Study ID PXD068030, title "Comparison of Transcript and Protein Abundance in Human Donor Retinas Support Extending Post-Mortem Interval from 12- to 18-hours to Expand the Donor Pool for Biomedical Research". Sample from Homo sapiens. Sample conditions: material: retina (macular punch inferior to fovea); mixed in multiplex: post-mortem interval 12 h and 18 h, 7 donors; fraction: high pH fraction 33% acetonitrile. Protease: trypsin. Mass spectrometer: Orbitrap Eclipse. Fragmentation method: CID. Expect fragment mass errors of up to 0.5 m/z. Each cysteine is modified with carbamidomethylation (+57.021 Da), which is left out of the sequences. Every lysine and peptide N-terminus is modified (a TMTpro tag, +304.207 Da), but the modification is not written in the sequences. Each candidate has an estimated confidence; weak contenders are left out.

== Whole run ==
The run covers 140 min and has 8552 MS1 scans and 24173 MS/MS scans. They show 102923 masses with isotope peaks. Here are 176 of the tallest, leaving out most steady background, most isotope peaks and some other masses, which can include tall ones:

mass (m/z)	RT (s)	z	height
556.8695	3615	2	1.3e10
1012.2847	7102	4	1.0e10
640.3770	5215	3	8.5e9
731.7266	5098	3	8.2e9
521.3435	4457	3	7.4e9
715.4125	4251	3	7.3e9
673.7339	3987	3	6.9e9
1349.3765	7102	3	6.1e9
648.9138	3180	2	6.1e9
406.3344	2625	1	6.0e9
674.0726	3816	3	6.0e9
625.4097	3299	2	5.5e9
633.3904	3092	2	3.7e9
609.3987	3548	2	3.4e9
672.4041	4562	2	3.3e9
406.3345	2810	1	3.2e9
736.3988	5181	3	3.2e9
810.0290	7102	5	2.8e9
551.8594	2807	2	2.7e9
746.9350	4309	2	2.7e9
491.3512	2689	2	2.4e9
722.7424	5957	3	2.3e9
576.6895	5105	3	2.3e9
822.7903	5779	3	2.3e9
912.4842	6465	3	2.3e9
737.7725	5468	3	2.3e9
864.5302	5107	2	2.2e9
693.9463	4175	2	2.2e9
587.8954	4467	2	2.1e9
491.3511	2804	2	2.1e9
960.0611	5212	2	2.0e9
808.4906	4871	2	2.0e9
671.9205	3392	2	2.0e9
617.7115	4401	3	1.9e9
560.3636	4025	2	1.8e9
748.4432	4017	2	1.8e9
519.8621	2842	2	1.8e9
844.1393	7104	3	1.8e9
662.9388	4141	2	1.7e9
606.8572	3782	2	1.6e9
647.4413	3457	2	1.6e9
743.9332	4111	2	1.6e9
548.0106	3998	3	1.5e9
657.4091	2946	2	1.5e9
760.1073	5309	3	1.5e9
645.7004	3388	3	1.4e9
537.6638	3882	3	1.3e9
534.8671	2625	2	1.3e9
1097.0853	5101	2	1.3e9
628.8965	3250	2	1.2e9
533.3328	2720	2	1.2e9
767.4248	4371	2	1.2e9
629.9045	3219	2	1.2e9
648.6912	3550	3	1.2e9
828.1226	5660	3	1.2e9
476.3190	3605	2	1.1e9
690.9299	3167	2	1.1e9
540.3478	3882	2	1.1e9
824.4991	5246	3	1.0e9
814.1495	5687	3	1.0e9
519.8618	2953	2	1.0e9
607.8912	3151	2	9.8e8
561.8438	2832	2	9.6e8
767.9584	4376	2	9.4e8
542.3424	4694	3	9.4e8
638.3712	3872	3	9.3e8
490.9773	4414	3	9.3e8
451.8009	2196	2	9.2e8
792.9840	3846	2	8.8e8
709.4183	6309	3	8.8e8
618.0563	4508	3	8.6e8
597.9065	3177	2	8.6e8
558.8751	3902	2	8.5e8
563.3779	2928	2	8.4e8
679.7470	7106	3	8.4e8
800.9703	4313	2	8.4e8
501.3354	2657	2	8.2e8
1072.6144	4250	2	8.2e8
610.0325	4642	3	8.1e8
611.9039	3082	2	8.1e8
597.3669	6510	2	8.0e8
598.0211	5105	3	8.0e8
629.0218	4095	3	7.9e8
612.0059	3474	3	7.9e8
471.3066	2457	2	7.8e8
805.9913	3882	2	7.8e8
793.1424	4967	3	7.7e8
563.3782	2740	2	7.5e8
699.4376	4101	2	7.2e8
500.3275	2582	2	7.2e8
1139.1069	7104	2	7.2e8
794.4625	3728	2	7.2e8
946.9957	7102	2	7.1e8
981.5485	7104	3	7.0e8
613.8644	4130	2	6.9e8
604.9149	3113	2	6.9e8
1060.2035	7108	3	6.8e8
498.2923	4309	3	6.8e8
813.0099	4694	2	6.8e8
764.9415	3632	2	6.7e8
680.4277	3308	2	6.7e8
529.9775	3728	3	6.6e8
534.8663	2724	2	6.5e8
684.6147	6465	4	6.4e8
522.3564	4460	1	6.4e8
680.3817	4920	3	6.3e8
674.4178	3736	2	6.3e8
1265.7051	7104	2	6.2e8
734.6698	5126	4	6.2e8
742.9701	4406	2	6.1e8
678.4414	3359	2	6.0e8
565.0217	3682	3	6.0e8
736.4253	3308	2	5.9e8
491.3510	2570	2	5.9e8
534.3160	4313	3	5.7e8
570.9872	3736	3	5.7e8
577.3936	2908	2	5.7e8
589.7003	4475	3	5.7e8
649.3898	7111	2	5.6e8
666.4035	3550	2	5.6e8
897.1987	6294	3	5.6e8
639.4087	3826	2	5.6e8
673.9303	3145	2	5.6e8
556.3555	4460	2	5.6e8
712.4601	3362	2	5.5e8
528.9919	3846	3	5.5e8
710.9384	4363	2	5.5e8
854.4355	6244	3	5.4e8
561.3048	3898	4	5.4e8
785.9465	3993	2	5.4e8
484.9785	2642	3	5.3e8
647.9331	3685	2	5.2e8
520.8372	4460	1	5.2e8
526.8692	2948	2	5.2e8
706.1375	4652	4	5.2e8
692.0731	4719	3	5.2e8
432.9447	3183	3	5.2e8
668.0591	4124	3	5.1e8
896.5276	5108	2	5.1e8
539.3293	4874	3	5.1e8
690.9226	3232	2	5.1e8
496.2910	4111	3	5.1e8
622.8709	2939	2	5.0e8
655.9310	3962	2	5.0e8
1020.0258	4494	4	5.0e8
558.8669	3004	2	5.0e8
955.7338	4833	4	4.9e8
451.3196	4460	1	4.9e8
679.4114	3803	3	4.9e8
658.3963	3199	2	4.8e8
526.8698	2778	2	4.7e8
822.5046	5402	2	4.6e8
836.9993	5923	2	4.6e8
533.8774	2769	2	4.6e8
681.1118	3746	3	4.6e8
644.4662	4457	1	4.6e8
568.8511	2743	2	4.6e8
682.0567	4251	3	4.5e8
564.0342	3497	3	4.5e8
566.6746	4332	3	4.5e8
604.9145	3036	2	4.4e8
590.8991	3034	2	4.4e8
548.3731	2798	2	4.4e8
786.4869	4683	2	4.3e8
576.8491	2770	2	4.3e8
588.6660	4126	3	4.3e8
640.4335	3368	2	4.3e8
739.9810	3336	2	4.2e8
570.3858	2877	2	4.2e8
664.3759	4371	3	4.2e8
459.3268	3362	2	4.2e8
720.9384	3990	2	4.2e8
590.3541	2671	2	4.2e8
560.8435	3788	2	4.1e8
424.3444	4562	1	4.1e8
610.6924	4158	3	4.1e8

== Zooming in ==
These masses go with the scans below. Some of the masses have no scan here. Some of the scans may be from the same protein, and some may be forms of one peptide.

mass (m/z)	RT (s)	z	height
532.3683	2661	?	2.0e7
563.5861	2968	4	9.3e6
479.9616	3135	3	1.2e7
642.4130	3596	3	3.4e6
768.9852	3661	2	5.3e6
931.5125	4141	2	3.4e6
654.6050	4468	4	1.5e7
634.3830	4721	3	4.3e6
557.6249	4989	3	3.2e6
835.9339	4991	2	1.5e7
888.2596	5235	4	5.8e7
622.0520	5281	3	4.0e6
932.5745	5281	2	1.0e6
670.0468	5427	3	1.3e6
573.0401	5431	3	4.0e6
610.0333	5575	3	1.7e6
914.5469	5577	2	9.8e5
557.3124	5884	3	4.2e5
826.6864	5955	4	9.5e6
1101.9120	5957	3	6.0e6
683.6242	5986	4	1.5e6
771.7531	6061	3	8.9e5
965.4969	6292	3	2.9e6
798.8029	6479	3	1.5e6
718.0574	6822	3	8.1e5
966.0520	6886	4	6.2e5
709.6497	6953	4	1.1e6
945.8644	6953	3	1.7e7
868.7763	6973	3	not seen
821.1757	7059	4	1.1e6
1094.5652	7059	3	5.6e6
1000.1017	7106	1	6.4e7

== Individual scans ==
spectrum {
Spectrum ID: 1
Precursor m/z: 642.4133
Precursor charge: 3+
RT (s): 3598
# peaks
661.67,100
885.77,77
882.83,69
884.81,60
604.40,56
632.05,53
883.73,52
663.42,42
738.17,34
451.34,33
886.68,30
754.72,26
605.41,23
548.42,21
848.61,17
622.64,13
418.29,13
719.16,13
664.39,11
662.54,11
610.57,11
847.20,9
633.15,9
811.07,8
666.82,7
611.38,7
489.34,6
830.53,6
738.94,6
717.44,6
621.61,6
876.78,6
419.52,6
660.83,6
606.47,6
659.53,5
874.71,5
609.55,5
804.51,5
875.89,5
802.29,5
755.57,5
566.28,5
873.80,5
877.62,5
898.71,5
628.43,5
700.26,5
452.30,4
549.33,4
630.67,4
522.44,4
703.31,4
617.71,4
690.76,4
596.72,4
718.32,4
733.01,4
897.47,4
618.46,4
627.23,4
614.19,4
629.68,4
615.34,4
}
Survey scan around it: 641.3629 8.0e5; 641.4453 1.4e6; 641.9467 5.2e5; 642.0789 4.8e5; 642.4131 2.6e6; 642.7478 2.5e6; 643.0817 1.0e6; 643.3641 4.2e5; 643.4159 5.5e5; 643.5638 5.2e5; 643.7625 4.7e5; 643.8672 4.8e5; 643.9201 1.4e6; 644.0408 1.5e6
Best candidate: IAN[+0.9840]LLKPDK (99%)
Protein: Retinol-binding protein 1 (RBP1, P09455)
Peak identities: {"y6^2": 661.67, "b3": 604.40, "b6^2": 632.05, "y3": 663.42, "b8^2": 738.17, "y1": 451.34, "y8^2": 754.72, "b3 iso1": 605.41, "y4^2 or y2-H2O": 548.42, "b1": 418.29, "y7^2": 719.16, "y3 iso1": 664.39, "b2": 489.34, "b5": 830.53, "b4": 717.44, "y2": 566.28, "y1 iso1": 452.30}

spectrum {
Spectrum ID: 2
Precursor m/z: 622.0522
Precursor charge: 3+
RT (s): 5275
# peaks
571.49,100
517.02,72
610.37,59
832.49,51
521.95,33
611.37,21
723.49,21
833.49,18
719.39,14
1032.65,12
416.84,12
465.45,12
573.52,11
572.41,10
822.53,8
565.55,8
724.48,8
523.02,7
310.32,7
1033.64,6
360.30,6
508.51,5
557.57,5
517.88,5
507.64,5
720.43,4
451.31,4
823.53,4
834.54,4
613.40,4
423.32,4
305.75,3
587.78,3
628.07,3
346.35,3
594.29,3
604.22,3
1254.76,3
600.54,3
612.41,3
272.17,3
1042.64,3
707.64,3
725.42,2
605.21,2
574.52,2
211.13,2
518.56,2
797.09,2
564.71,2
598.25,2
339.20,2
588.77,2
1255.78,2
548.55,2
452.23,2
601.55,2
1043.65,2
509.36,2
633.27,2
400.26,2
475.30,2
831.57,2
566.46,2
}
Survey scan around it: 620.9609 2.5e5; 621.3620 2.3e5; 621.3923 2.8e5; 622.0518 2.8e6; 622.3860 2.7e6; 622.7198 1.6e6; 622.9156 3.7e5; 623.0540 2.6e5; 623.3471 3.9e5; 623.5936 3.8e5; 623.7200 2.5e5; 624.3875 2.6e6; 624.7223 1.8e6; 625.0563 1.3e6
Best candidate: M[+15.9949]APVLPLVLPLQPR (99%)
Protein: Rod outer segment membrane protein 1 (ROM1, Q03395)
Peak identities: {"b8^2": 571.49, "y9^2": 517.02, "y5": 610.37, "b5": 832.49, "b7^2": 521.95, "y5 iso1": 611.37, "y6": 723.49, "b5 iso1": 833.49, "b4": 719.39, "y9": 1032.65, "b5^2": 416.84, "b6^2": 465.45, "y10^2": 573.52, "y7": 822.53, "y6 iso1": 724.48, "y9 iso1": 1033.64, "b4 iso1": 720.43, "y7 iso1": 823.53, "y5^2": 305.75, "b9^2": 628.07, "b9": 1254.76, "y2": 272.17, "b7": 1042.64, "b12^2": 797.09, "b9 iso1": 1255.78, "b7 iso1": 1043.65, "y3": 400.26}

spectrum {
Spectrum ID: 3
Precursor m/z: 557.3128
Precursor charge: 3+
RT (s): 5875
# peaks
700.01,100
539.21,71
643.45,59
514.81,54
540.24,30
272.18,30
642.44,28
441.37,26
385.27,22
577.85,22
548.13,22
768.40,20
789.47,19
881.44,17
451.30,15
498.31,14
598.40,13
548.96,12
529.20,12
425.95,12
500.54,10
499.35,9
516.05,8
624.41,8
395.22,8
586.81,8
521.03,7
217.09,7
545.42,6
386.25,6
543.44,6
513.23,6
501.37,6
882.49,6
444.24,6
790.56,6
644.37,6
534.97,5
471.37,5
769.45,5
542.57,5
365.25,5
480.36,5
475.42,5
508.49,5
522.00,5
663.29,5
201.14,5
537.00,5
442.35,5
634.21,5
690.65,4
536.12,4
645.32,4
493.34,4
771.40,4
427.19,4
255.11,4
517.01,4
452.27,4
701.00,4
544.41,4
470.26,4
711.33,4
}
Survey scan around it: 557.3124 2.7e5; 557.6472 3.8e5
Best candidate: N[+0.9840]GFSGLFSGLIPR (95%)
Protein: Mitochondrial glutathione transporter SLC25A40 (SLC25A40, Q8TBP6)
Peak identities: {"b11^2": 700.01, "b10^2": 643.45, "b7^2": 514.81, "y2": 272.18, "y6": 642.44, "b6^2": 441.37, "y3": 385.27, "b9-H2O^2": 577.85, "b5": 768.40, "y7": 789.47, "b6": 881.44, "y4": 498.31, "b3 or y6-H2O": 624.41, "y7^2": 395.22, "b9^2": 586.81, "b6 iso1": 882.49, "y7 iso1": 790.56, "b5 iso1": 769.45, "y2-NH3": 255.11, "b4": 711.33}

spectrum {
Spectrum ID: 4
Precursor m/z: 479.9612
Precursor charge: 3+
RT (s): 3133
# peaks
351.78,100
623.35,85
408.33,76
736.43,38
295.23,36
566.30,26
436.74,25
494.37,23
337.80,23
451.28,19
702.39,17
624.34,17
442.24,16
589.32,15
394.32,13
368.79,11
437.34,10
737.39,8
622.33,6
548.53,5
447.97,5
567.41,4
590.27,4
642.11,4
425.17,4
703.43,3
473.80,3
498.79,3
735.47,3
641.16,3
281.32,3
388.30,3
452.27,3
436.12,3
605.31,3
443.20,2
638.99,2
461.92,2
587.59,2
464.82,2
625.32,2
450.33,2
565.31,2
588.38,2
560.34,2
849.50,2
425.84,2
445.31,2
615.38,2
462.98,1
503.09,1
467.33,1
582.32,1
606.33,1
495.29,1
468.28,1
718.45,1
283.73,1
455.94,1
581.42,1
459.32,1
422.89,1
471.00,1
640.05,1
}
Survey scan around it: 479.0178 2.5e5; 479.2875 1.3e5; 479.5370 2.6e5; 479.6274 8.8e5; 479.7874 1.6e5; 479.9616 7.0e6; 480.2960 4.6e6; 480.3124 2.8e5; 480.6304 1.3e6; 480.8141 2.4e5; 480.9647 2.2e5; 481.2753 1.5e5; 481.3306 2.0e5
Best candidate: HFLLGDK (99%)
Protein: NADH dehydrogenase [ubiquinone] 1 alpha subcomplex subunit 10, mitochondrial (NDUFA10, O95299)
Peak identities: {"b3^2": 351.78, "y3": 623.35, "b4^2": 408.33, "y4": 736.43, "b2^2": 295.23, "y2": 566.30, "b5^2": 436.74, "b6^2": 494.37, "y1": 451.28, "b3": 702.39, "y3 iso1": 624.34, "b1": 442.24, "b2": 589.32, "y4^2": 368.79, "y4 iso1": 737.39, "y2 iso1": 567.41, "b2 iso1": 590.27, "y5^2": 425.17, "b3 iso1": 703.43, "y6^2": 498.79, "y1 iso1": 452.27, "y3-H2O": 605.31, "b1 iso1": 443.20}

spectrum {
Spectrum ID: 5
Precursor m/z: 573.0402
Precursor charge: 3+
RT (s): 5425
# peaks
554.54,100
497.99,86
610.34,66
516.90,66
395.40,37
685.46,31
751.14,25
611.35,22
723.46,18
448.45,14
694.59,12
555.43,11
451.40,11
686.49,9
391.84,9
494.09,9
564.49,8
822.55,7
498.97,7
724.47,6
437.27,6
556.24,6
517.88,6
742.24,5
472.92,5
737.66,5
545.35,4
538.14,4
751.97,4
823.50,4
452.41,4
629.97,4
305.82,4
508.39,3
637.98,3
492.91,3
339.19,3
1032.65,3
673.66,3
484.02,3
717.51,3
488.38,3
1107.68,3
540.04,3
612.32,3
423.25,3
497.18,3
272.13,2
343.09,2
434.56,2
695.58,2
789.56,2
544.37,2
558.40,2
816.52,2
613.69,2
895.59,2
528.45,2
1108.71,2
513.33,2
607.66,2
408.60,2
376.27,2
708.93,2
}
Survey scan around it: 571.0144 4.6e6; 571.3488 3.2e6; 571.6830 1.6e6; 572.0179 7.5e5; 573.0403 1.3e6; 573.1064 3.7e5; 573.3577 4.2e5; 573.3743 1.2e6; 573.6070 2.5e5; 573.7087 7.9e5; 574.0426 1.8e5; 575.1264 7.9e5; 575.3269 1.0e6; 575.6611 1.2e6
Against scan 2, this peptide measures about 147.04 Da lighter. Recurring here: scan 2's y2, y5, y6, y7, y9 and y9^2. Shifted by that mass, divided by the ion's charge: scan 2's b5 to 685.46 (b4 here), b6^2 to 391.84 (b5^2 here), b7 to 895.59 (b6 here), b7^2 to 448.45 (b6^2 here), b8^2 to 497.99 (b7^2 here).
Best candidate: APVLPLVLPLQPR (99%)
Protein: Rod outer segment membrane protein 1 (ROM1, Q03395)
Peak identities: {"b8^2": 554.54, "b7^2": 497.99, "y5": 610.34, "y9^2": 516.90, "b4": 685.46, "y5 iso1": 611.35, "y6": 723.46, "b6^2": 448.45, "b4 iso1": 686.49, "b5^2": 391.84, "y7": 822.55, "y6 iso1": 724.47, "y7 iso1": 823.50, "y9": 1032.65, "b8": 1107.68, "y2": 272.13, "a3": 544.37, "b6": 895.59, "b8 iso1": 1108.71, "y4": 513.33, "b1": 376.27}

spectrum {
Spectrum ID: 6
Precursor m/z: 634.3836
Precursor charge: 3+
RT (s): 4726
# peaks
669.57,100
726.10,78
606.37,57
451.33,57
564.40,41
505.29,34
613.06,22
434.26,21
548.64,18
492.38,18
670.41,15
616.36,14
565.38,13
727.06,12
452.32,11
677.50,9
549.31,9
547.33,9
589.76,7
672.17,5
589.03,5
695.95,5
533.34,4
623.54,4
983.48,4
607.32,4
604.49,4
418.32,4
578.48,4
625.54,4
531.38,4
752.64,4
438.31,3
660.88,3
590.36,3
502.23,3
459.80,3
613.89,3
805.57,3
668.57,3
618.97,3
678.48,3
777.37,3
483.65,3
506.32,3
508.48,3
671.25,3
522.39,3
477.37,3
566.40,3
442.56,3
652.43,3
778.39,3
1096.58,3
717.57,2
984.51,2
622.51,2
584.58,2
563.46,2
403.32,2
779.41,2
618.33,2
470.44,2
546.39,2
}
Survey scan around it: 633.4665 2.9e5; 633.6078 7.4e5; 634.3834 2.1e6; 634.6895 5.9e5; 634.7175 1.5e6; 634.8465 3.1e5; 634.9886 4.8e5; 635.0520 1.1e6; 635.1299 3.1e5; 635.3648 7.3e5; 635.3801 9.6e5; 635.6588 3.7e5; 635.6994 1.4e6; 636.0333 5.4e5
Best candidate: STYNNVLQLIK (99%)
Protein: Intermembrane lipid transfer protein VPS13A (VPS13A, Q96RL7)
Peak identities: {"b9^2": 669.57, "b10^2": 726.10, "y1": 451.33, "y2": 564.40, "b8^2": 613.06, "b7^2": 548.64, "b6^2": 492.38, "y2 iso1": 565.38, "y1 iso1": 452.32, "y3": 677.50, "y2-NH3": 547.33, "y8^2": 623.54, "b6": 983.48, "y5^2": 459.80, "y4": 805.57, "y3 iso1": 678.48, "b7": 1096.58, "b6 iso1": 984.51}

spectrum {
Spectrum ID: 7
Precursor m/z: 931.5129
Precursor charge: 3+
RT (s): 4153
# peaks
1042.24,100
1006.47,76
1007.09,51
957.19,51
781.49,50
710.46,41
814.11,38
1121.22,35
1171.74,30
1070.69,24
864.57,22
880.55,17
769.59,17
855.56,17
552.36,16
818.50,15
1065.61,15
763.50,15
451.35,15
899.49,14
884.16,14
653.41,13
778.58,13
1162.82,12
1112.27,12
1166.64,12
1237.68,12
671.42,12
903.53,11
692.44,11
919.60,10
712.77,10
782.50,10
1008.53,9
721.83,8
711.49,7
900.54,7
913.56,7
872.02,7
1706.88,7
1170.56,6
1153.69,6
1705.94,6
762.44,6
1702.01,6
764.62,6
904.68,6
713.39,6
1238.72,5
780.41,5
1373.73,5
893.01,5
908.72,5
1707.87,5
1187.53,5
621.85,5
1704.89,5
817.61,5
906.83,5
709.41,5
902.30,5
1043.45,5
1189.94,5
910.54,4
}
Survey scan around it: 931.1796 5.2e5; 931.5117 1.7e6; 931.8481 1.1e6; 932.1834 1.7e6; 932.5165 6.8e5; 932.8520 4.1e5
Best candidate: CLAIHPDMVTIATGQVAGTTK (99%)
Protein: Isoform 2 of Echinoderm microtubule-associated protein-like 2 (EML2, O95834-2) (or a close relative)
Peak identities: {"b17^2": 1042.24, "b16^2": 1006.47, "b15^2": 957.19, "y5": 781.49, "y4": 710.46, "b12^2": 814.11, "b19^2": 1121.22, "b20^2": 1171.74, "b18^2": 1070.69, "b13^2": 864.57, "y6": 880.55, "b11-H2O^2": 769.59, "b13-H2O^2": 855.56, "y2": 552.36, "y8": 1065.61, "y5-H2O": 763.50, "y1": 451.35, "b5": 899.49, "b14-H2O^2": 884.16, "y3": 653.41, "b11^2": 778.58, "b20-H2O^2": 1162.82, "b19-H2O^2": 1112.27, "y9": 1166.64, "y10": 1237.68, "b9^2": 671.42, "y4-H2O": 692.44, "y5 iso1": 782.50, "y7": 1008.53, "b10^2": 721.83, "y4 iso1": 711.49, "b5 iso1": 900.54, "b4": 762.44, "y5-H2O iso1": 764.62, "y10 iso1": 1238.72, "b14^2": 893.01, "b8^2": 621.85}

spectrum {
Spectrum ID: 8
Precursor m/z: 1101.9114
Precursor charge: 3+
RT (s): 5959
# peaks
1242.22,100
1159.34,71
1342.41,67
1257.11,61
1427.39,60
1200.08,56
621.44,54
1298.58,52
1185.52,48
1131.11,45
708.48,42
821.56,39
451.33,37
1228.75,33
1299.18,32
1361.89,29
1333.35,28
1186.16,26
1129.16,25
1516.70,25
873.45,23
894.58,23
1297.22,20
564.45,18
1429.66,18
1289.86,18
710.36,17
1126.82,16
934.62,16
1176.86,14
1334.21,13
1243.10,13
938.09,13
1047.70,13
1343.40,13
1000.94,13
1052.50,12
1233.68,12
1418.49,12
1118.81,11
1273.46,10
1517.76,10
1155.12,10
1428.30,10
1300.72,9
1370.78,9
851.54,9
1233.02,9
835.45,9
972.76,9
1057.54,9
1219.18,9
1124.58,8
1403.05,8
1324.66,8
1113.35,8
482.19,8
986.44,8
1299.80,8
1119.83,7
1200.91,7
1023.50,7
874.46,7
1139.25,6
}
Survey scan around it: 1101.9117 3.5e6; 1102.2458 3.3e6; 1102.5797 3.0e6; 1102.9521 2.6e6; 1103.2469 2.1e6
Best candidate: GTQLM[+15.9949]N[+0.9840]GTSMSSPNACGGIALILSGLK (85%); else GTQLMN[+0.9840]GTSM[+15.9949]SSPNACGGIALILSGLK (5%)
The doubt is over which residue is modified.
Protein: Tripeptidyl-peptidase 2 (TPP2, P29144)
Peak identities (top candidate): {"b22^2": 1242.22, "b24^2": 1342.41, "b26^2": 1427.39, "y3": 621.44, "b23^2": 1298.58, "b21^2": 1185.52, "y4": 708.48, "y5": 821.56, "y1": 451.33, "b25-H2O^2": 1361.89, "b24-H2O^2": 1333.35, "b20^2": 1129.16, "b12": 1516.70, "y15^2": 894.58, "y2": 564.45, "b11": 1429.66, "b23-H2O^2": 1289.86, "y6": 934.62, "y16^2": 938.09, "y7": 1047.70, "y8": 1118.81, "b12 iso1": 1517.76, "y23^2": 1300.72, "b25^2": 1370.78, "b5": 851.54, "y17-H2O^2": 972.76, "b8": 1124.58, "b10-H2O": 1324.66, "y8 iso1": 1119.83, "b7": 1023.50}

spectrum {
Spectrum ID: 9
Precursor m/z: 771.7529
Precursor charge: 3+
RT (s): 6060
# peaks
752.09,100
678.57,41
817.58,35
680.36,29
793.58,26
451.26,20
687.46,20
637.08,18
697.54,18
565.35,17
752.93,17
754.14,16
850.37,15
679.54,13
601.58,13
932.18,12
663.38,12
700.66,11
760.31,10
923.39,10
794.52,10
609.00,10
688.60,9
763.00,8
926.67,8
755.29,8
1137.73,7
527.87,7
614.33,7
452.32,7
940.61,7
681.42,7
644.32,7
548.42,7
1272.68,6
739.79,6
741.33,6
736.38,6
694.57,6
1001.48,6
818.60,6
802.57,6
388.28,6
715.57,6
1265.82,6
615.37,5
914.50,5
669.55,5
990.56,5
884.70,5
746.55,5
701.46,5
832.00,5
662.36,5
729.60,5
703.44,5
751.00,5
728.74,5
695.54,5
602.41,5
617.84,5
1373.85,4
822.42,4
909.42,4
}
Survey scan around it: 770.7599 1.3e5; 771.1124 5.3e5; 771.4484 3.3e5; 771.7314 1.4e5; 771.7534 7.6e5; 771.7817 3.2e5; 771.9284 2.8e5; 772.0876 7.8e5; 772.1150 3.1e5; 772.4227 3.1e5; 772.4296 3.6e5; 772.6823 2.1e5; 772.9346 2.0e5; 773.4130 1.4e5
Best candidate: FIETQMFATFIDNK (99%)
Protein: DENN domain-containing protein 5B (DENND5B, Q6ZUT9)
Peak identities: {"b10-H2O^2": 752.09, "b9-H2O^2": 678.57, "b11^2": 817.58, "y3": 680.36, "y4": 793.58, "y1": 451.26, "b9^2": 687.46, "b8^2": 637.08, "y2 or b2": 565.35, "b7^2": 601.58, "b13^2": 932.18, "y3-NH3": 663.38, "y10^2": 760.31, "y4 iso1": 794.52, "y5": 940.61, "y3 iso1": 681.42, "b8": 1272.68, "y3-H2O": 662.36}

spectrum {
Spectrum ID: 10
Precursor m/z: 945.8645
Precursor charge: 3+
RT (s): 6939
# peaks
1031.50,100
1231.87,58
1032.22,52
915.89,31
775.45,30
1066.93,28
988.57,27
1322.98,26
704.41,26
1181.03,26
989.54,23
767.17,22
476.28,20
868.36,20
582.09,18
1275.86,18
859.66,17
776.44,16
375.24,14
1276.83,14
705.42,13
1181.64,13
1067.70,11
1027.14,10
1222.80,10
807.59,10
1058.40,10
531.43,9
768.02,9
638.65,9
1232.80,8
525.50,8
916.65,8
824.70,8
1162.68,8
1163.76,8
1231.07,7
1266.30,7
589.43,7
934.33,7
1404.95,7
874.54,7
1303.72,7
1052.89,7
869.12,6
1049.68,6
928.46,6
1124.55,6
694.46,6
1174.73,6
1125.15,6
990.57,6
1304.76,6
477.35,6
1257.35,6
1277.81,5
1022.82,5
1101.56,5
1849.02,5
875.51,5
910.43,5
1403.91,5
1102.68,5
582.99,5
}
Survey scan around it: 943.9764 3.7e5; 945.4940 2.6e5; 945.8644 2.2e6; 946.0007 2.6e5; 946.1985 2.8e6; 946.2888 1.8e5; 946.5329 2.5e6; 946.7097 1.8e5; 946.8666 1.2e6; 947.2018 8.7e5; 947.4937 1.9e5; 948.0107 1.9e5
Best candidate: IIYLNQLLQEDSLNVADLTSLR (99%)
Protein: Proteasome activator complex subunit 2 (PSME2, Q9UL46)
Peak identities: {"b15^2": 1031.50, "b13-H2O^2": 915.89, "y7": 775.45, "b16^2": 1066.93, "y9": 988.57, "y6": 704.41, "b18^2": 1181.03, "b10^2": 767.17, "y4": 476.28, "b12^2": 868.36, "b7^2": 582.09, "b8": 1275.86, "y7 iso1": 776.44, "y3": 375.24, "b8 iso1": 1276.83, "y6 iso1": 705.42, "b4": 807.59, "b2": 531.43, "b8^2": 638.65, "b6^2": 525.50, "b11^2": 824.70, "b7": 1162.68, "b19^2": 1231.07, "y5": 589.43, "y8": 874.54, "y12": 1303.72, "b6": 1049.68, "b3": 694.46, "y12 iso1": 1304.76, "y4 iso1": 477.35, "y10": 1101.56, "b9": 1403.91}

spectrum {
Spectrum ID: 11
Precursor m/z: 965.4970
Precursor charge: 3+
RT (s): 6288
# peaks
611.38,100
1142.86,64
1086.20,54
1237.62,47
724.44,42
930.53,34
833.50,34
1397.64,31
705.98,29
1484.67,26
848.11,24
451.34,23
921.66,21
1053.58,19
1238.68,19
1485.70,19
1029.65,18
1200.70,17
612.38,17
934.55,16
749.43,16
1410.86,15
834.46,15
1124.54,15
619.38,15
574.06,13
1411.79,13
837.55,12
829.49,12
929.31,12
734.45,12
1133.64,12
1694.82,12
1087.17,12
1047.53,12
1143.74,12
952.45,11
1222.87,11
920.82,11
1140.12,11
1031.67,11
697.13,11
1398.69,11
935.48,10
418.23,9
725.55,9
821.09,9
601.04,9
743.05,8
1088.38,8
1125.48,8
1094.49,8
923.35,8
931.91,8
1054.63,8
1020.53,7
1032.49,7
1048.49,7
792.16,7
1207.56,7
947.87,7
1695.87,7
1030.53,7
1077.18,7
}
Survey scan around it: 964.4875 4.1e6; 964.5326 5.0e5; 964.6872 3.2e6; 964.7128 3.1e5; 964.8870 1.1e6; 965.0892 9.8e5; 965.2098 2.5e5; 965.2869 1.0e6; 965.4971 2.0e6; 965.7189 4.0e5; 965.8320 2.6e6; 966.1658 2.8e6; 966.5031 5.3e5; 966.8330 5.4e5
Best candidate: ISNDVMCICSPIFTDLLCK (99%)
Protein: Protein eyes shut homolog (EYS, Q5T1H1)
Peak identities: {"y2": 611.38, "b17^2": 1142.86, "b16^2": 1086.20, "b8": 1237.62, "y3": 724.44, "b5": 833.50, "b9": 1397.64, "y9^2": 705.98, "b10": 1484.67, "b12^2": 848.11, "y1": 451.34, "b13^2": 921.66, "y6": 1053.58, "b8 iso1": 1238.68, "b10 iso1": 1485.70, "b15^2": 1029.65, "y7": 1200.70, "y2 iso1": 612.38, "y5-H2O": 934.55, "y10^2": 749.43, "y9": 1410.86, "b5 iso1": 834.46, "b7": 1124.54, "b3": 619.38, "y9 iso1": 1411.79, "y4": 837.55, "y11^2": 829.49, "b4": 734.45, "b17-H2O^2": 1133.64, "b12": 1694.82, "y5": 952.45, "b18^2": 1222.87, "y14^2": 1031.67, "y9-H2O^2": 697.13, "b9 iso1": 1398.69, "b1": 418.23, "y3 iso1": 725.55, "y7^2": 601.04, "b10^2": 743.05, "b7 iso1": 1125.48, "y6 iso1": 1054.63, "b15-H2O^2": 1020.53, "b12 iso1": 1695.87, "b16-H2O^2": 1077.18}

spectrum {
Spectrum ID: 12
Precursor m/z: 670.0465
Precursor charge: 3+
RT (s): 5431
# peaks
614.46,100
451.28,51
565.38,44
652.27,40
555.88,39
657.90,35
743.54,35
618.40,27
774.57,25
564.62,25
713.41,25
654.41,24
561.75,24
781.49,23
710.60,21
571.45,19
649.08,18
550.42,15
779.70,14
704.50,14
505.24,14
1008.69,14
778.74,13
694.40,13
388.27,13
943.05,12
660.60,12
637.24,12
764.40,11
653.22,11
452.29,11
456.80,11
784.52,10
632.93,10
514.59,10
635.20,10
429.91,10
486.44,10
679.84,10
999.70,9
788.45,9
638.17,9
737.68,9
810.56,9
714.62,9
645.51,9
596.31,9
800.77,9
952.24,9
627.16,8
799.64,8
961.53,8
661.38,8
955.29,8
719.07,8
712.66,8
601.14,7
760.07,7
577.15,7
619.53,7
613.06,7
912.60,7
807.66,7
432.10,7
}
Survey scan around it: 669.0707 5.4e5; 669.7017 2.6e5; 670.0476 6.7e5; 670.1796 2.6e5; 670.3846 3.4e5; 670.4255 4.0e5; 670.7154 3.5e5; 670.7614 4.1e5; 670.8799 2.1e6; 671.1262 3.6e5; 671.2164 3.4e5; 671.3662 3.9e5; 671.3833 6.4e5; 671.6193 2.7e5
Best candidate: FSIFLSEVSENK (99%)
Protein: Volume-regulated anion channel subunit LRRC8B (LRRC8B, Q6P9F7)
Peak identities: {"b8^2": 614.46, "y1": 451.28, "y2": 565.38, "b3": 652.27, "b7-H2O^2": 555.88, "b9^2": 657.90, "y4": 781.49, "b11^2": 779.70, "y6^2": 505.24, "y3": 694.40, "y4-NH3": 764.40, "b3 iso1": 653.22, "b5": 912.60}

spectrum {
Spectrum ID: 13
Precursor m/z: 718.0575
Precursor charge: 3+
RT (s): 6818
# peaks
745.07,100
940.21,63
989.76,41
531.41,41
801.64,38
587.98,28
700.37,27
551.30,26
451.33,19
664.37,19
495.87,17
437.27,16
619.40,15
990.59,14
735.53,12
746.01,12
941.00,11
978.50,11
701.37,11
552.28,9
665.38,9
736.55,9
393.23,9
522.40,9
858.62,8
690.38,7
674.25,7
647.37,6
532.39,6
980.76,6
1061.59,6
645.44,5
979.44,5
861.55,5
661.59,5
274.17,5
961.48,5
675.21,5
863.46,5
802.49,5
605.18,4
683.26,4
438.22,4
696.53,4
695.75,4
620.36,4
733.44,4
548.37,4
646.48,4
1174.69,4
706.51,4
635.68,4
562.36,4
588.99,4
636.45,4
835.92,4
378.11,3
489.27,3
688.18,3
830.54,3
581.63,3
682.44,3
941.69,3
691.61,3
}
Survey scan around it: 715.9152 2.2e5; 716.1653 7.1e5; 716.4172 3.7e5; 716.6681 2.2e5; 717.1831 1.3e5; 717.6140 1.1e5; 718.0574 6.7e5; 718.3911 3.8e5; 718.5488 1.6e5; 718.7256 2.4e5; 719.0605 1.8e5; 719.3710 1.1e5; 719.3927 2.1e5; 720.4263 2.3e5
Best candidate: LSDLQEALDQALNYVR (99%)
Protein: Laminin subunit alpha-4 (LAMA4, Q16363)
Peak identities: {"b11^2": 745.07, "b14^2": 940.21, "b15^2": 989.76, "b7^2": 531.41, "b12^2": 801.64, "b8^2": 587.98, "b10-H2O^2": 700.37, "y4": 551.30, "y5": 664.37, "b6^2": 495.87, "y3": 437.27, "y6": 735.53, "y8": 978.50, "y4 iso1": 552.28, "y5 iso1": 665.38, "b13^2": 858.62, "y5-NH3": 647.37, "b7": 1061.59, "b9^2": 645.44, "y8 iso1": 979.44, "b5": 861.55, "y2": 274.17, "y8-NH3": 961.48, "y7": 863.46, "y3 iso1": 438.22, "b4": 733.44, "b8": 1174.69}

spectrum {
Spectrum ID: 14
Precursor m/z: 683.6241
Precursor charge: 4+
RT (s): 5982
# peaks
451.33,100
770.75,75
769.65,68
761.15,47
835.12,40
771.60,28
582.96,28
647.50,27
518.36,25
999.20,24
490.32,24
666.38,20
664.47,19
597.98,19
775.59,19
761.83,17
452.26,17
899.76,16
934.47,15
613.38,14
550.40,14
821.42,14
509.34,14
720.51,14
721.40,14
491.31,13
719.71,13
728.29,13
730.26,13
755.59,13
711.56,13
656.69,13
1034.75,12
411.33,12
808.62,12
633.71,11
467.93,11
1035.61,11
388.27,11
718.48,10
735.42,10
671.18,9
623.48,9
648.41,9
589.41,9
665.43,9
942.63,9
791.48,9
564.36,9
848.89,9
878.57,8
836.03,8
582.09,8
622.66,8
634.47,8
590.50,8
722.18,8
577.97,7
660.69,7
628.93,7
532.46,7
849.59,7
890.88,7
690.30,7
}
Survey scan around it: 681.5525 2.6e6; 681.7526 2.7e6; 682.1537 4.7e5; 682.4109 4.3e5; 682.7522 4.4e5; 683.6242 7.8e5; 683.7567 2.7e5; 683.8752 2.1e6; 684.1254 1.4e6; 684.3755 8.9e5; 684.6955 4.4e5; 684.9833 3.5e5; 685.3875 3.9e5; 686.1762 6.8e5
Best candidate: MQQEITFQQVMSQIANVK (99%)
Protein: Mitochondrial calcium uniporter regulator 1 (MCUR1, Q96AQ8)
Peak identities: {"y1": 451.33, "b10^2": 769.65, "b11^2": 835.12, "b14^2": 999.20, "y3": 664.47, "y8^2": 597.98, "y11^2": 775.59, "y1 iso1": 452.26, "y13^2": 899.76, "b5": 934.47, "y2": 550.40, "b4": 821.42, "y10^2": 711.56, "b15^2": 1034.75, "y4-NH3": 718.48, "y4": 735.42, "y3 iso1": 665.43, "b13^2": 942.63, "b2": 564.36, "y12^2": 848.89, "b12^2": 878.57}

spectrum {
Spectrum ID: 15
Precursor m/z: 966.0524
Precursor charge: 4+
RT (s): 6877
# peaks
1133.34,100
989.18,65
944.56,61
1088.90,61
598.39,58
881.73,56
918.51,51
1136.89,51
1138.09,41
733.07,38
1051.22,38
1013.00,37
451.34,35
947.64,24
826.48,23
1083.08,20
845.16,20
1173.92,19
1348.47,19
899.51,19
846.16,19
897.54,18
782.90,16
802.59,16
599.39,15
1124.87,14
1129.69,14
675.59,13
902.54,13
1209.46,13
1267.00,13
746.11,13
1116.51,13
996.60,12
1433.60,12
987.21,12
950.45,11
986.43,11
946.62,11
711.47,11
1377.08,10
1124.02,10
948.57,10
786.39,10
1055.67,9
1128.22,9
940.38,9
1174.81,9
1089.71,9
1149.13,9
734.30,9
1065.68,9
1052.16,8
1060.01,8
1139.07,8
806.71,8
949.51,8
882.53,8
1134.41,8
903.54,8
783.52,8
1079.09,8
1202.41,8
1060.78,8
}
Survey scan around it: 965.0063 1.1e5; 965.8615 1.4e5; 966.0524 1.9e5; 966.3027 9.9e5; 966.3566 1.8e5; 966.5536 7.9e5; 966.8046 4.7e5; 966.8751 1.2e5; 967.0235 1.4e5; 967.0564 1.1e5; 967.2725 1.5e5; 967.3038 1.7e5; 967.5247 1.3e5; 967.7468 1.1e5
Best candidate: TIVAIN[+0.9840]KDPEAPIFQVADYGIVADLFK (95%)
Protein: Electron transfer flavoprotein subunit alpha, mitochondrial (ETFA, P13804)
Peak identities: {"y2": 598.39, "b11^2": 881.73, "b8^2": 733.07, "y1": 451.34, "y4": 826.48, "b16^2": 1173.92, "b19^2": 1348.47, "b6-H2O": 899.51, "y5": 897.54, "b5": 802.59, "y2 iso1": 599.39, "b7^2": 675.59, "b17^2": 1209.46, "b18^2": 1267.00, "y6": 996.60, "b21^2": 1433.60, "y3": 711.47, "b20^2": 1377.08, "b15^2": 1124.02, "b14^2": 1060.01}

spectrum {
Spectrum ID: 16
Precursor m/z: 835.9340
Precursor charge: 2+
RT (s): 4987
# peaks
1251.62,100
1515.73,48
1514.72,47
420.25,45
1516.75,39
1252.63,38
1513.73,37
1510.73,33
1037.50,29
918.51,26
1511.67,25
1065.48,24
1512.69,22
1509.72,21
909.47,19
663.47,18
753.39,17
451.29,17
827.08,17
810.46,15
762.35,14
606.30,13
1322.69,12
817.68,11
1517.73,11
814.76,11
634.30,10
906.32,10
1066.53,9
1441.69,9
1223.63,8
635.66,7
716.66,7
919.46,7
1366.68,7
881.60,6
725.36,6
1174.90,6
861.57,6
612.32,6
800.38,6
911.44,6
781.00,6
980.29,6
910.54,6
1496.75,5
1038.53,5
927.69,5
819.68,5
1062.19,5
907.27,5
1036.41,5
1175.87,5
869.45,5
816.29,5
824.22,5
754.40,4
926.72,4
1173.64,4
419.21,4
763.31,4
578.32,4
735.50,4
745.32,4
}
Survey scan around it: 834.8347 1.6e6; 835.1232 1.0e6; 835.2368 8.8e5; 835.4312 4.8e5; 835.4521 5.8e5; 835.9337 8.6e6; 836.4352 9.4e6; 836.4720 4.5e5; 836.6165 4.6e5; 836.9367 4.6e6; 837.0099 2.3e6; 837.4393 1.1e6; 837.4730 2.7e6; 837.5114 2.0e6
Best candidate: DWFGVQWVSSR (99%)
Protein: Rod outer segment membrane protein 1 (ROM1, Q03395)
Peak identities: {"y10": 1251.62, "b1": 420.25, "y10 iso1": 1252.63, "b6": 1037.50, "y8": 918.51, "y9": 1065.48, "b5": 909.47, "b3": 753.39, "p-H2O^2": 827.08, "b4": 810.46, "y6": 762.35, "b2": 606.30, "b8": 1322.69, "y5": 634.30, "y9 iso1": 1066.53, "b7": 1223.63, "y8 iso1": 919.46, "a3": 725.36, "y7": 861.57, "b5 iso1": 910.54, "b10": 1496.75, "b6 iso1": 1038.53, "b3 iso1": 754.40, "y6 iso1": 763.31, "a2": 578.32, "b3-H2O": 735.50, "y6-NH3": 745.32}

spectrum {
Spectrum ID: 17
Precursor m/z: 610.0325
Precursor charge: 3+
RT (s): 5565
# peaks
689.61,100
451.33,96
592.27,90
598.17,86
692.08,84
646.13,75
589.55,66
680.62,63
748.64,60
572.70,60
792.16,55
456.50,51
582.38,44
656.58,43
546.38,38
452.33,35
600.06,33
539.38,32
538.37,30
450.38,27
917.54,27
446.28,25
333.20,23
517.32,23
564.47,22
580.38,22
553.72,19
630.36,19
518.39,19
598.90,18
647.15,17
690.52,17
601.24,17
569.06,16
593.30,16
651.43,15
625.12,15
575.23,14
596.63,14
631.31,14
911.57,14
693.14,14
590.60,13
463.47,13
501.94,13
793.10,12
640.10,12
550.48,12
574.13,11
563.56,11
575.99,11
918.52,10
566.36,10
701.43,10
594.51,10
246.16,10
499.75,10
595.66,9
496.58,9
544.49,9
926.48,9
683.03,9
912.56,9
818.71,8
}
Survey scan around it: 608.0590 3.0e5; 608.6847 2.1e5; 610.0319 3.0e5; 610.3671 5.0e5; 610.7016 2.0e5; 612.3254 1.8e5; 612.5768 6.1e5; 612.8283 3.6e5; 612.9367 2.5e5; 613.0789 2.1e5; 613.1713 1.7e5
Best candidate: LLDPSSPLALALSAR (99%)
Protein: SH3 and multiple ankyrin repeat domains protein 2 (SHANK2, Q9UPX8)
Peak identities: {"y12^2": 592.27, "b11^2": 692.08, "b12^2": 748.64, "b13^2": 792.16, "y9^2": 456.50, "b10^2": 656.58, "b9^2": 600.06, "b6": 917.54, "y4": 446.28, "y3": 333.20, "y5": 517.32, "b8^2": 564.47, "y6": 630.36, "y9": 911.57, "b6 iso1": 918.52, "y7": 701.43, "y2": 246.16, "y10^2": 499.75, "b11-H2O^2": 683.03, "y9 iso1": 912.56}

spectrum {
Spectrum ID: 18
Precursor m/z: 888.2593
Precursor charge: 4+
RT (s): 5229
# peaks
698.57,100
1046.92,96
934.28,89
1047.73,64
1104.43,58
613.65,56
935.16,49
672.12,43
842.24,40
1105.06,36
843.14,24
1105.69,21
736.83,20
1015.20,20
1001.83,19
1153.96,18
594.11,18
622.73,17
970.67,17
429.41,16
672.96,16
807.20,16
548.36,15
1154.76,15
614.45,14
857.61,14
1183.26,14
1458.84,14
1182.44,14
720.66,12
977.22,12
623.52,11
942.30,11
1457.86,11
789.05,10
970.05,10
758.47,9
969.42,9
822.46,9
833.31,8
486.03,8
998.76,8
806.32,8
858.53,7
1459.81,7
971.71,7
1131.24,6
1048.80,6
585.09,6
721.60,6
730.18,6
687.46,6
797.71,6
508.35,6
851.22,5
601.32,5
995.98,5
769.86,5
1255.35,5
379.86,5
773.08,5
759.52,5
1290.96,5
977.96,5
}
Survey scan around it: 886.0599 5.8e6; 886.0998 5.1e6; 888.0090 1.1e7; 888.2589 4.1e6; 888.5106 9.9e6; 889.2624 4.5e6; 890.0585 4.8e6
Best candidate: GVLIAVLDTGVDPGAPGMQVTTDGKPK isolated at M+1 (80%); else GVLIAVLDTGVDPGAPGMQ[+0.9840]VTTDGKPK (10%); else something else (10%)
Deamidation and a 13C precursor both add about 1 Da.
Protein: Tripeptidyl-peptidase 2 (TPP2, P29144)
Peak identities (top candidate): {"y15^2": 1046.92, "y12^2": 934.28, "y16^2": 1104.43, "b11^2": 672.12, "b15^2": 842.24, "y17^2": 1153.96, "b7": 970.67, "b6^2": 429.41, "y2": 548.36, "b6": 857.61, "y18^2": 1182.44, "b12": 1457.86, "b5": 758.47, "y13^2": 969.42, "y19^3": 822.46, "b7^2": 486.03, "b6 iso1": 858.53, "b7 iso1": 971.71, "b4": 687.46, "b5 iso1": 759.52}

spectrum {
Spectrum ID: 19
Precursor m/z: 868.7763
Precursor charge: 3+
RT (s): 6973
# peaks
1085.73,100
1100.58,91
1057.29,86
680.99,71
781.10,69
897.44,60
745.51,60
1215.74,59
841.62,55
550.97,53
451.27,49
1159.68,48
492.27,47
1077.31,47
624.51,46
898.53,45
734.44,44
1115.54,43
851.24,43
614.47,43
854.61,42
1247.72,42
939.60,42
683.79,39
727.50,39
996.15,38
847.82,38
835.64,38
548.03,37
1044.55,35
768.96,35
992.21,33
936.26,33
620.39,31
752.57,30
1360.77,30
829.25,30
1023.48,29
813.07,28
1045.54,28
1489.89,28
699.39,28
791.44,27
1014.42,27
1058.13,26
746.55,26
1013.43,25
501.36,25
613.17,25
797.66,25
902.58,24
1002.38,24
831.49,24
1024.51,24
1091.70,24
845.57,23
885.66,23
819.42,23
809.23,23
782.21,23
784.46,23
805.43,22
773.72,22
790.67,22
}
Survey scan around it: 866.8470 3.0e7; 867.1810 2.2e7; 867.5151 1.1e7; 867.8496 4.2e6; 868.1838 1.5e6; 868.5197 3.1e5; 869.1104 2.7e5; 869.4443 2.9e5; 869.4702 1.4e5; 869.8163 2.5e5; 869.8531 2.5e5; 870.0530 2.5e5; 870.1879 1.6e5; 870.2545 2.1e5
Best candidate: SIFSDFVFLEAM[+15.9949]YNQGFIR (99%)
Protein: NADH dehydrogenase [ubiquinone] 1 alpha subcomplex subunit 10, mitochondrial (NDUFA10, O95299)
Peak identities: {"b16^2": 1085.73, "b7": 1100.58, "b15^2": 1057.29, "b9^2": 680.99, "b11^2": 781.10, "y7": 897.44, "b10^2": 745.51, "b18^2": 1215.74, "y4": 492.27, "a3 or b8^2": 624.51, "y7 iso1": 898.53, "y6": 734.44, "y9": 1115.54, "b12^2": 854.61, "b8": 1247.72, "y8": 1044.55, "b13^2": 936.26, "y5": 620.39, "b9": 1360.77, "y8 iso1": 1045.54, "b10": 1489.89, "b6^2": 501.36, "b12-H2O^2": 845.57}

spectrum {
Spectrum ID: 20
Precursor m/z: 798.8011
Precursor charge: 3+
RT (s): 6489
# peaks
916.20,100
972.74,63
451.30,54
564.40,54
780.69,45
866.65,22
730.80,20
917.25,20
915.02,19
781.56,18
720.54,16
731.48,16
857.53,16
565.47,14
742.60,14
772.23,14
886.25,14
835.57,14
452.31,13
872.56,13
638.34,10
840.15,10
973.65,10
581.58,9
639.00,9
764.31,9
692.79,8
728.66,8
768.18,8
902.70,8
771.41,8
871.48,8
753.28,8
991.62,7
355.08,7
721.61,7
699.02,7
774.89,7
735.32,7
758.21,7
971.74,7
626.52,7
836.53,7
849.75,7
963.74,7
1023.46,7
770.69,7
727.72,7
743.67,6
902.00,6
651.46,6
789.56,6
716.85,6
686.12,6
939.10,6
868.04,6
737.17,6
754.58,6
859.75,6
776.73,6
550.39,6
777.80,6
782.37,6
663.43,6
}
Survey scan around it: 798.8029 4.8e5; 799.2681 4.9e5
Best candidate: LQGSVMELLQGVDGVIK (90%)
Protein: Tripartite motif-containing protein 5 (TRIM5, Q9C035)
Peak identities: {"b15^2": 916.20, "b16^2": 972.74, "y1": 451.30, "y2": 564.40, "b12^2": 780.69, "b14^2": 866.65, "b11^2": 730.80, "y4": 720.54, "b14-H2O^2": 857.53, "y2 iso1": 565.47, "y5": 835.57, "y1 iso1": 452.31, "b9^2": 638.34, "y7": 991.62, "y4 iso1": 721.61, "y5 iso1": 836.53, "b5": 789.56, "y3": 663.43}

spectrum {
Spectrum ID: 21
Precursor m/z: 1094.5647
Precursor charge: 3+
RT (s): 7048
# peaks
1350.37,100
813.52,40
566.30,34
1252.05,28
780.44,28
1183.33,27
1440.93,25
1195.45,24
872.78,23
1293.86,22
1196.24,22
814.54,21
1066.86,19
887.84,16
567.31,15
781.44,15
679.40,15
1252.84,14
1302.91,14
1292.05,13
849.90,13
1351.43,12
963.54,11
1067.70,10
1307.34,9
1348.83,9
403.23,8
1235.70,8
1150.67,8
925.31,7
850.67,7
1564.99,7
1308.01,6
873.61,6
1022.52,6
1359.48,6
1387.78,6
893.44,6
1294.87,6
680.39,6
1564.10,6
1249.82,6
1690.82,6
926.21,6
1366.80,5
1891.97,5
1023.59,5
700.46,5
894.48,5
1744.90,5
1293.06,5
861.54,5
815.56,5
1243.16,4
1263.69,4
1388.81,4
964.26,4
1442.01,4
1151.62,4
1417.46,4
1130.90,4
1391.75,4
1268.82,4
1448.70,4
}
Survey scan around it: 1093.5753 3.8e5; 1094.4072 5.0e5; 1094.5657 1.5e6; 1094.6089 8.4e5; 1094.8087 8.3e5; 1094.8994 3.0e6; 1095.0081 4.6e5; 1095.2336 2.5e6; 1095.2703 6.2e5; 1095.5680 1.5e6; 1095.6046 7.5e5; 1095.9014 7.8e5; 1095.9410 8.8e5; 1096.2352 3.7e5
Best candidate: FTFIPDQSFDQLFQLQEITLYNNR (99%)
Protein: Oligodendrocyte-myelin glycoprotein (OMG, P23515)
Peak identities: {"b4": 813.52, "y4": 566.30, "b18^2": 1252.05, "y6": 780.44, "b17^2": 1195.45, "b12^2": 872.78, "b4 iso1": 814.54, "b15^2": 1066.86, "y4 iso1": 567.31, "y6 iso1": 781.44, "y5": 679.40, "y21^2": 1292.05, "y3": 403.23, "y9": 1150.67, "y8": 1022.52, "b9": 1387.78, "y7": 893.44, "y5 iso1": 680.39, "b3": 700.46, "y10": 1263.69, "b9 iso1": 1388.81, "y9 iso1": 1151.62, "b16^2": 1130.90, "y11": 1391.75}

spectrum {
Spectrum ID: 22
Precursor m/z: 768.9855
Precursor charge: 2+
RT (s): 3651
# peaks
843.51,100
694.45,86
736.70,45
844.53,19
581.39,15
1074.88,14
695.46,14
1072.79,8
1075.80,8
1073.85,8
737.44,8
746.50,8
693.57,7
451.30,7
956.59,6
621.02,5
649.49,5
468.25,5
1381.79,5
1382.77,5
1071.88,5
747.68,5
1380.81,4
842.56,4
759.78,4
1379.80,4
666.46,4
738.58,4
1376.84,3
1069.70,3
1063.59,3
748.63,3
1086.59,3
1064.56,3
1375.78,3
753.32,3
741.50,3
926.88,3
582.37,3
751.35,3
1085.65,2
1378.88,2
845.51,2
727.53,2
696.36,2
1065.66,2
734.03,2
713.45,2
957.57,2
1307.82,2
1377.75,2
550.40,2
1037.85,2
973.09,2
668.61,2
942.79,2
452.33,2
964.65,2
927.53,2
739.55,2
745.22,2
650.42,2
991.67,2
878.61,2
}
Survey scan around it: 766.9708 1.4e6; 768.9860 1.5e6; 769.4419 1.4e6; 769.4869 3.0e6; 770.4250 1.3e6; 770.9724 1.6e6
Best candidate: YLIPPPTK (99%)
Protein: Tripeptidyl-peptidase 2 (TPP2, P29144)
Peak identities: {"y5": 843.51, "b3": 694.45, "y5 iso1": 844.53, "b2": 581.39, "b3 iso1": 695.46, "y4": 746.50, "y1": 451.30, "y6": 956.59, "y3": 649.49, "b1": 468.25, "y4 iso1": 747.68, "a3": 666.46, "y7": 1069.70, "b7": 1086.59, "b2 iso1": 582.37, "y1 iso1": 452.33, "y3 iso1": 650.42}

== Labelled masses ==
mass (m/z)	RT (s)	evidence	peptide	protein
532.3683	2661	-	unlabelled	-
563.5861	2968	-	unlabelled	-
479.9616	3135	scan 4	HFLLGDK	NDUFA10
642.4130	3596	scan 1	IAN[+0.9840]LLKPDK	RBP1
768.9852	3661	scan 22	YLIPPPTK	TPP2
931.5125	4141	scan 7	CLAIHPDMVTIATGQVAGTTK	EML2 (or a close relative)
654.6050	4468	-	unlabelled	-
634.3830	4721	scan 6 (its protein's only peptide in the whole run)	STYNNVLQLIK	VPS13A (rests on one peptide)
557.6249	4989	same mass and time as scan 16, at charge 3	DWFGVQWVSSR	ROM1
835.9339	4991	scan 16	DWFGVQWVSSR	ROM1
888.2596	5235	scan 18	GVLIAVLDTGVDPGAPGMQVTTDGKPK isolated at M+1 (uncertain)	TPP2
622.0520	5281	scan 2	M[+15.9949]APVLPLVLPLQPR	ROM1
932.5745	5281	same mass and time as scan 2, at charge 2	M[+15.9949]APVLPLVLPLQPR	ROM1
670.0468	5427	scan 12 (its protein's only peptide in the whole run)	FSIFLSEVSENK	LRRC8B (rests on one peptide)
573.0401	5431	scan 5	APVLPLVLPLQPR	ROM1
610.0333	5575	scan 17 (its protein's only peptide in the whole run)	LLDPSSPLALALSAR	SHANK2 (rests on one peptide)
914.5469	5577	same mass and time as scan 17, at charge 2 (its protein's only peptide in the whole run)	LLDPSSPLALALSAR	SHANK2 (rests on one peptide)
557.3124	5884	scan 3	N[+0.9840]GFSGLFSGLIPR	SLC25A40
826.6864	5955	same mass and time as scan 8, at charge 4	GTQLM[+15.9949]N[+0.9840]GTSMSSPNACGGIALILSGLK (site uncertain)	TPP2
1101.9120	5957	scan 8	GTQLM[+15.9949]N[+0.9840]GTSMSSPNACGGIALILSGLK (site uncertain)	TPP2
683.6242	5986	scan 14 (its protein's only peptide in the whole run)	MQQEITFQQVMSQIANVK	MCUR1 (rests on one peptide)
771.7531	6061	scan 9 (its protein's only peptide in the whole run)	FIETQMFATFIDNK	DENND5B (rests on one peptide)
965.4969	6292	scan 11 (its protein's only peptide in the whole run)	ISNDVMCICSPIFTDLLCK	EYS (rests on one peptide)
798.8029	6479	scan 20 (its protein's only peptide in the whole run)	LQGSVMELLQGVDGVIK	TRIM5 (rests on one peptide)
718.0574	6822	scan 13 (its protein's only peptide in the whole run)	LSDLQEALDQALNYVR	LAMA4 (rests on one peptide)
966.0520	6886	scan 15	TIVAIN[+0.9840]KDPEAPIFQVADYGIVADLFK	ETFA
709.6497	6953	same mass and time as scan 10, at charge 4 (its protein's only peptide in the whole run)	IIYLNQLLQEDSLNVADLTSLR	PSME2 (rests on one peptide)
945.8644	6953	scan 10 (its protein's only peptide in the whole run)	IIYLNQLLQEDSLNVADLTSLR	PSME2 (rests on one peptide)
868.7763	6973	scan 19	SIFSDFVFLEAM[+15.9949]YNQGFIR	NDUFA10
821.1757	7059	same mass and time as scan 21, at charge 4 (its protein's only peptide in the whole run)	FTFIPDQSFDQLFQLQEITLYNNR	OMG (rests on one peptide)
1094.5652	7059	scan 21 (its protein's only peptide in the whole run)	FTFIPDQSFDQLFQLQEITLYNNR	OMG (rests on one peptide)
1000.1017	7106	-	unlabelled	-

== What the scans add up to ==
- Scans 2, 5 and 16: 3 peptides of Rod outer segment membrane protein 1 (ROM1, Q03395). These scans cover residues 1-14 and 176-186 of its 351 residues.
- Scans 4 and 19: 2 peptides of NADH dehydrogenase [ubiquinone] 1 alpha subcomplex subunit 10, mitochondrial (NDUFA10, O95299). These scans cover residues 42-48 and 162-180 of its 355 residues.
- Scans 8, 18 and 22: 3 peptides of Tripeptidyl-peptidase 2 (TPP2, P29144). These scans cover residues 37-63, 441-467 and 992-999 of its 1249 residues.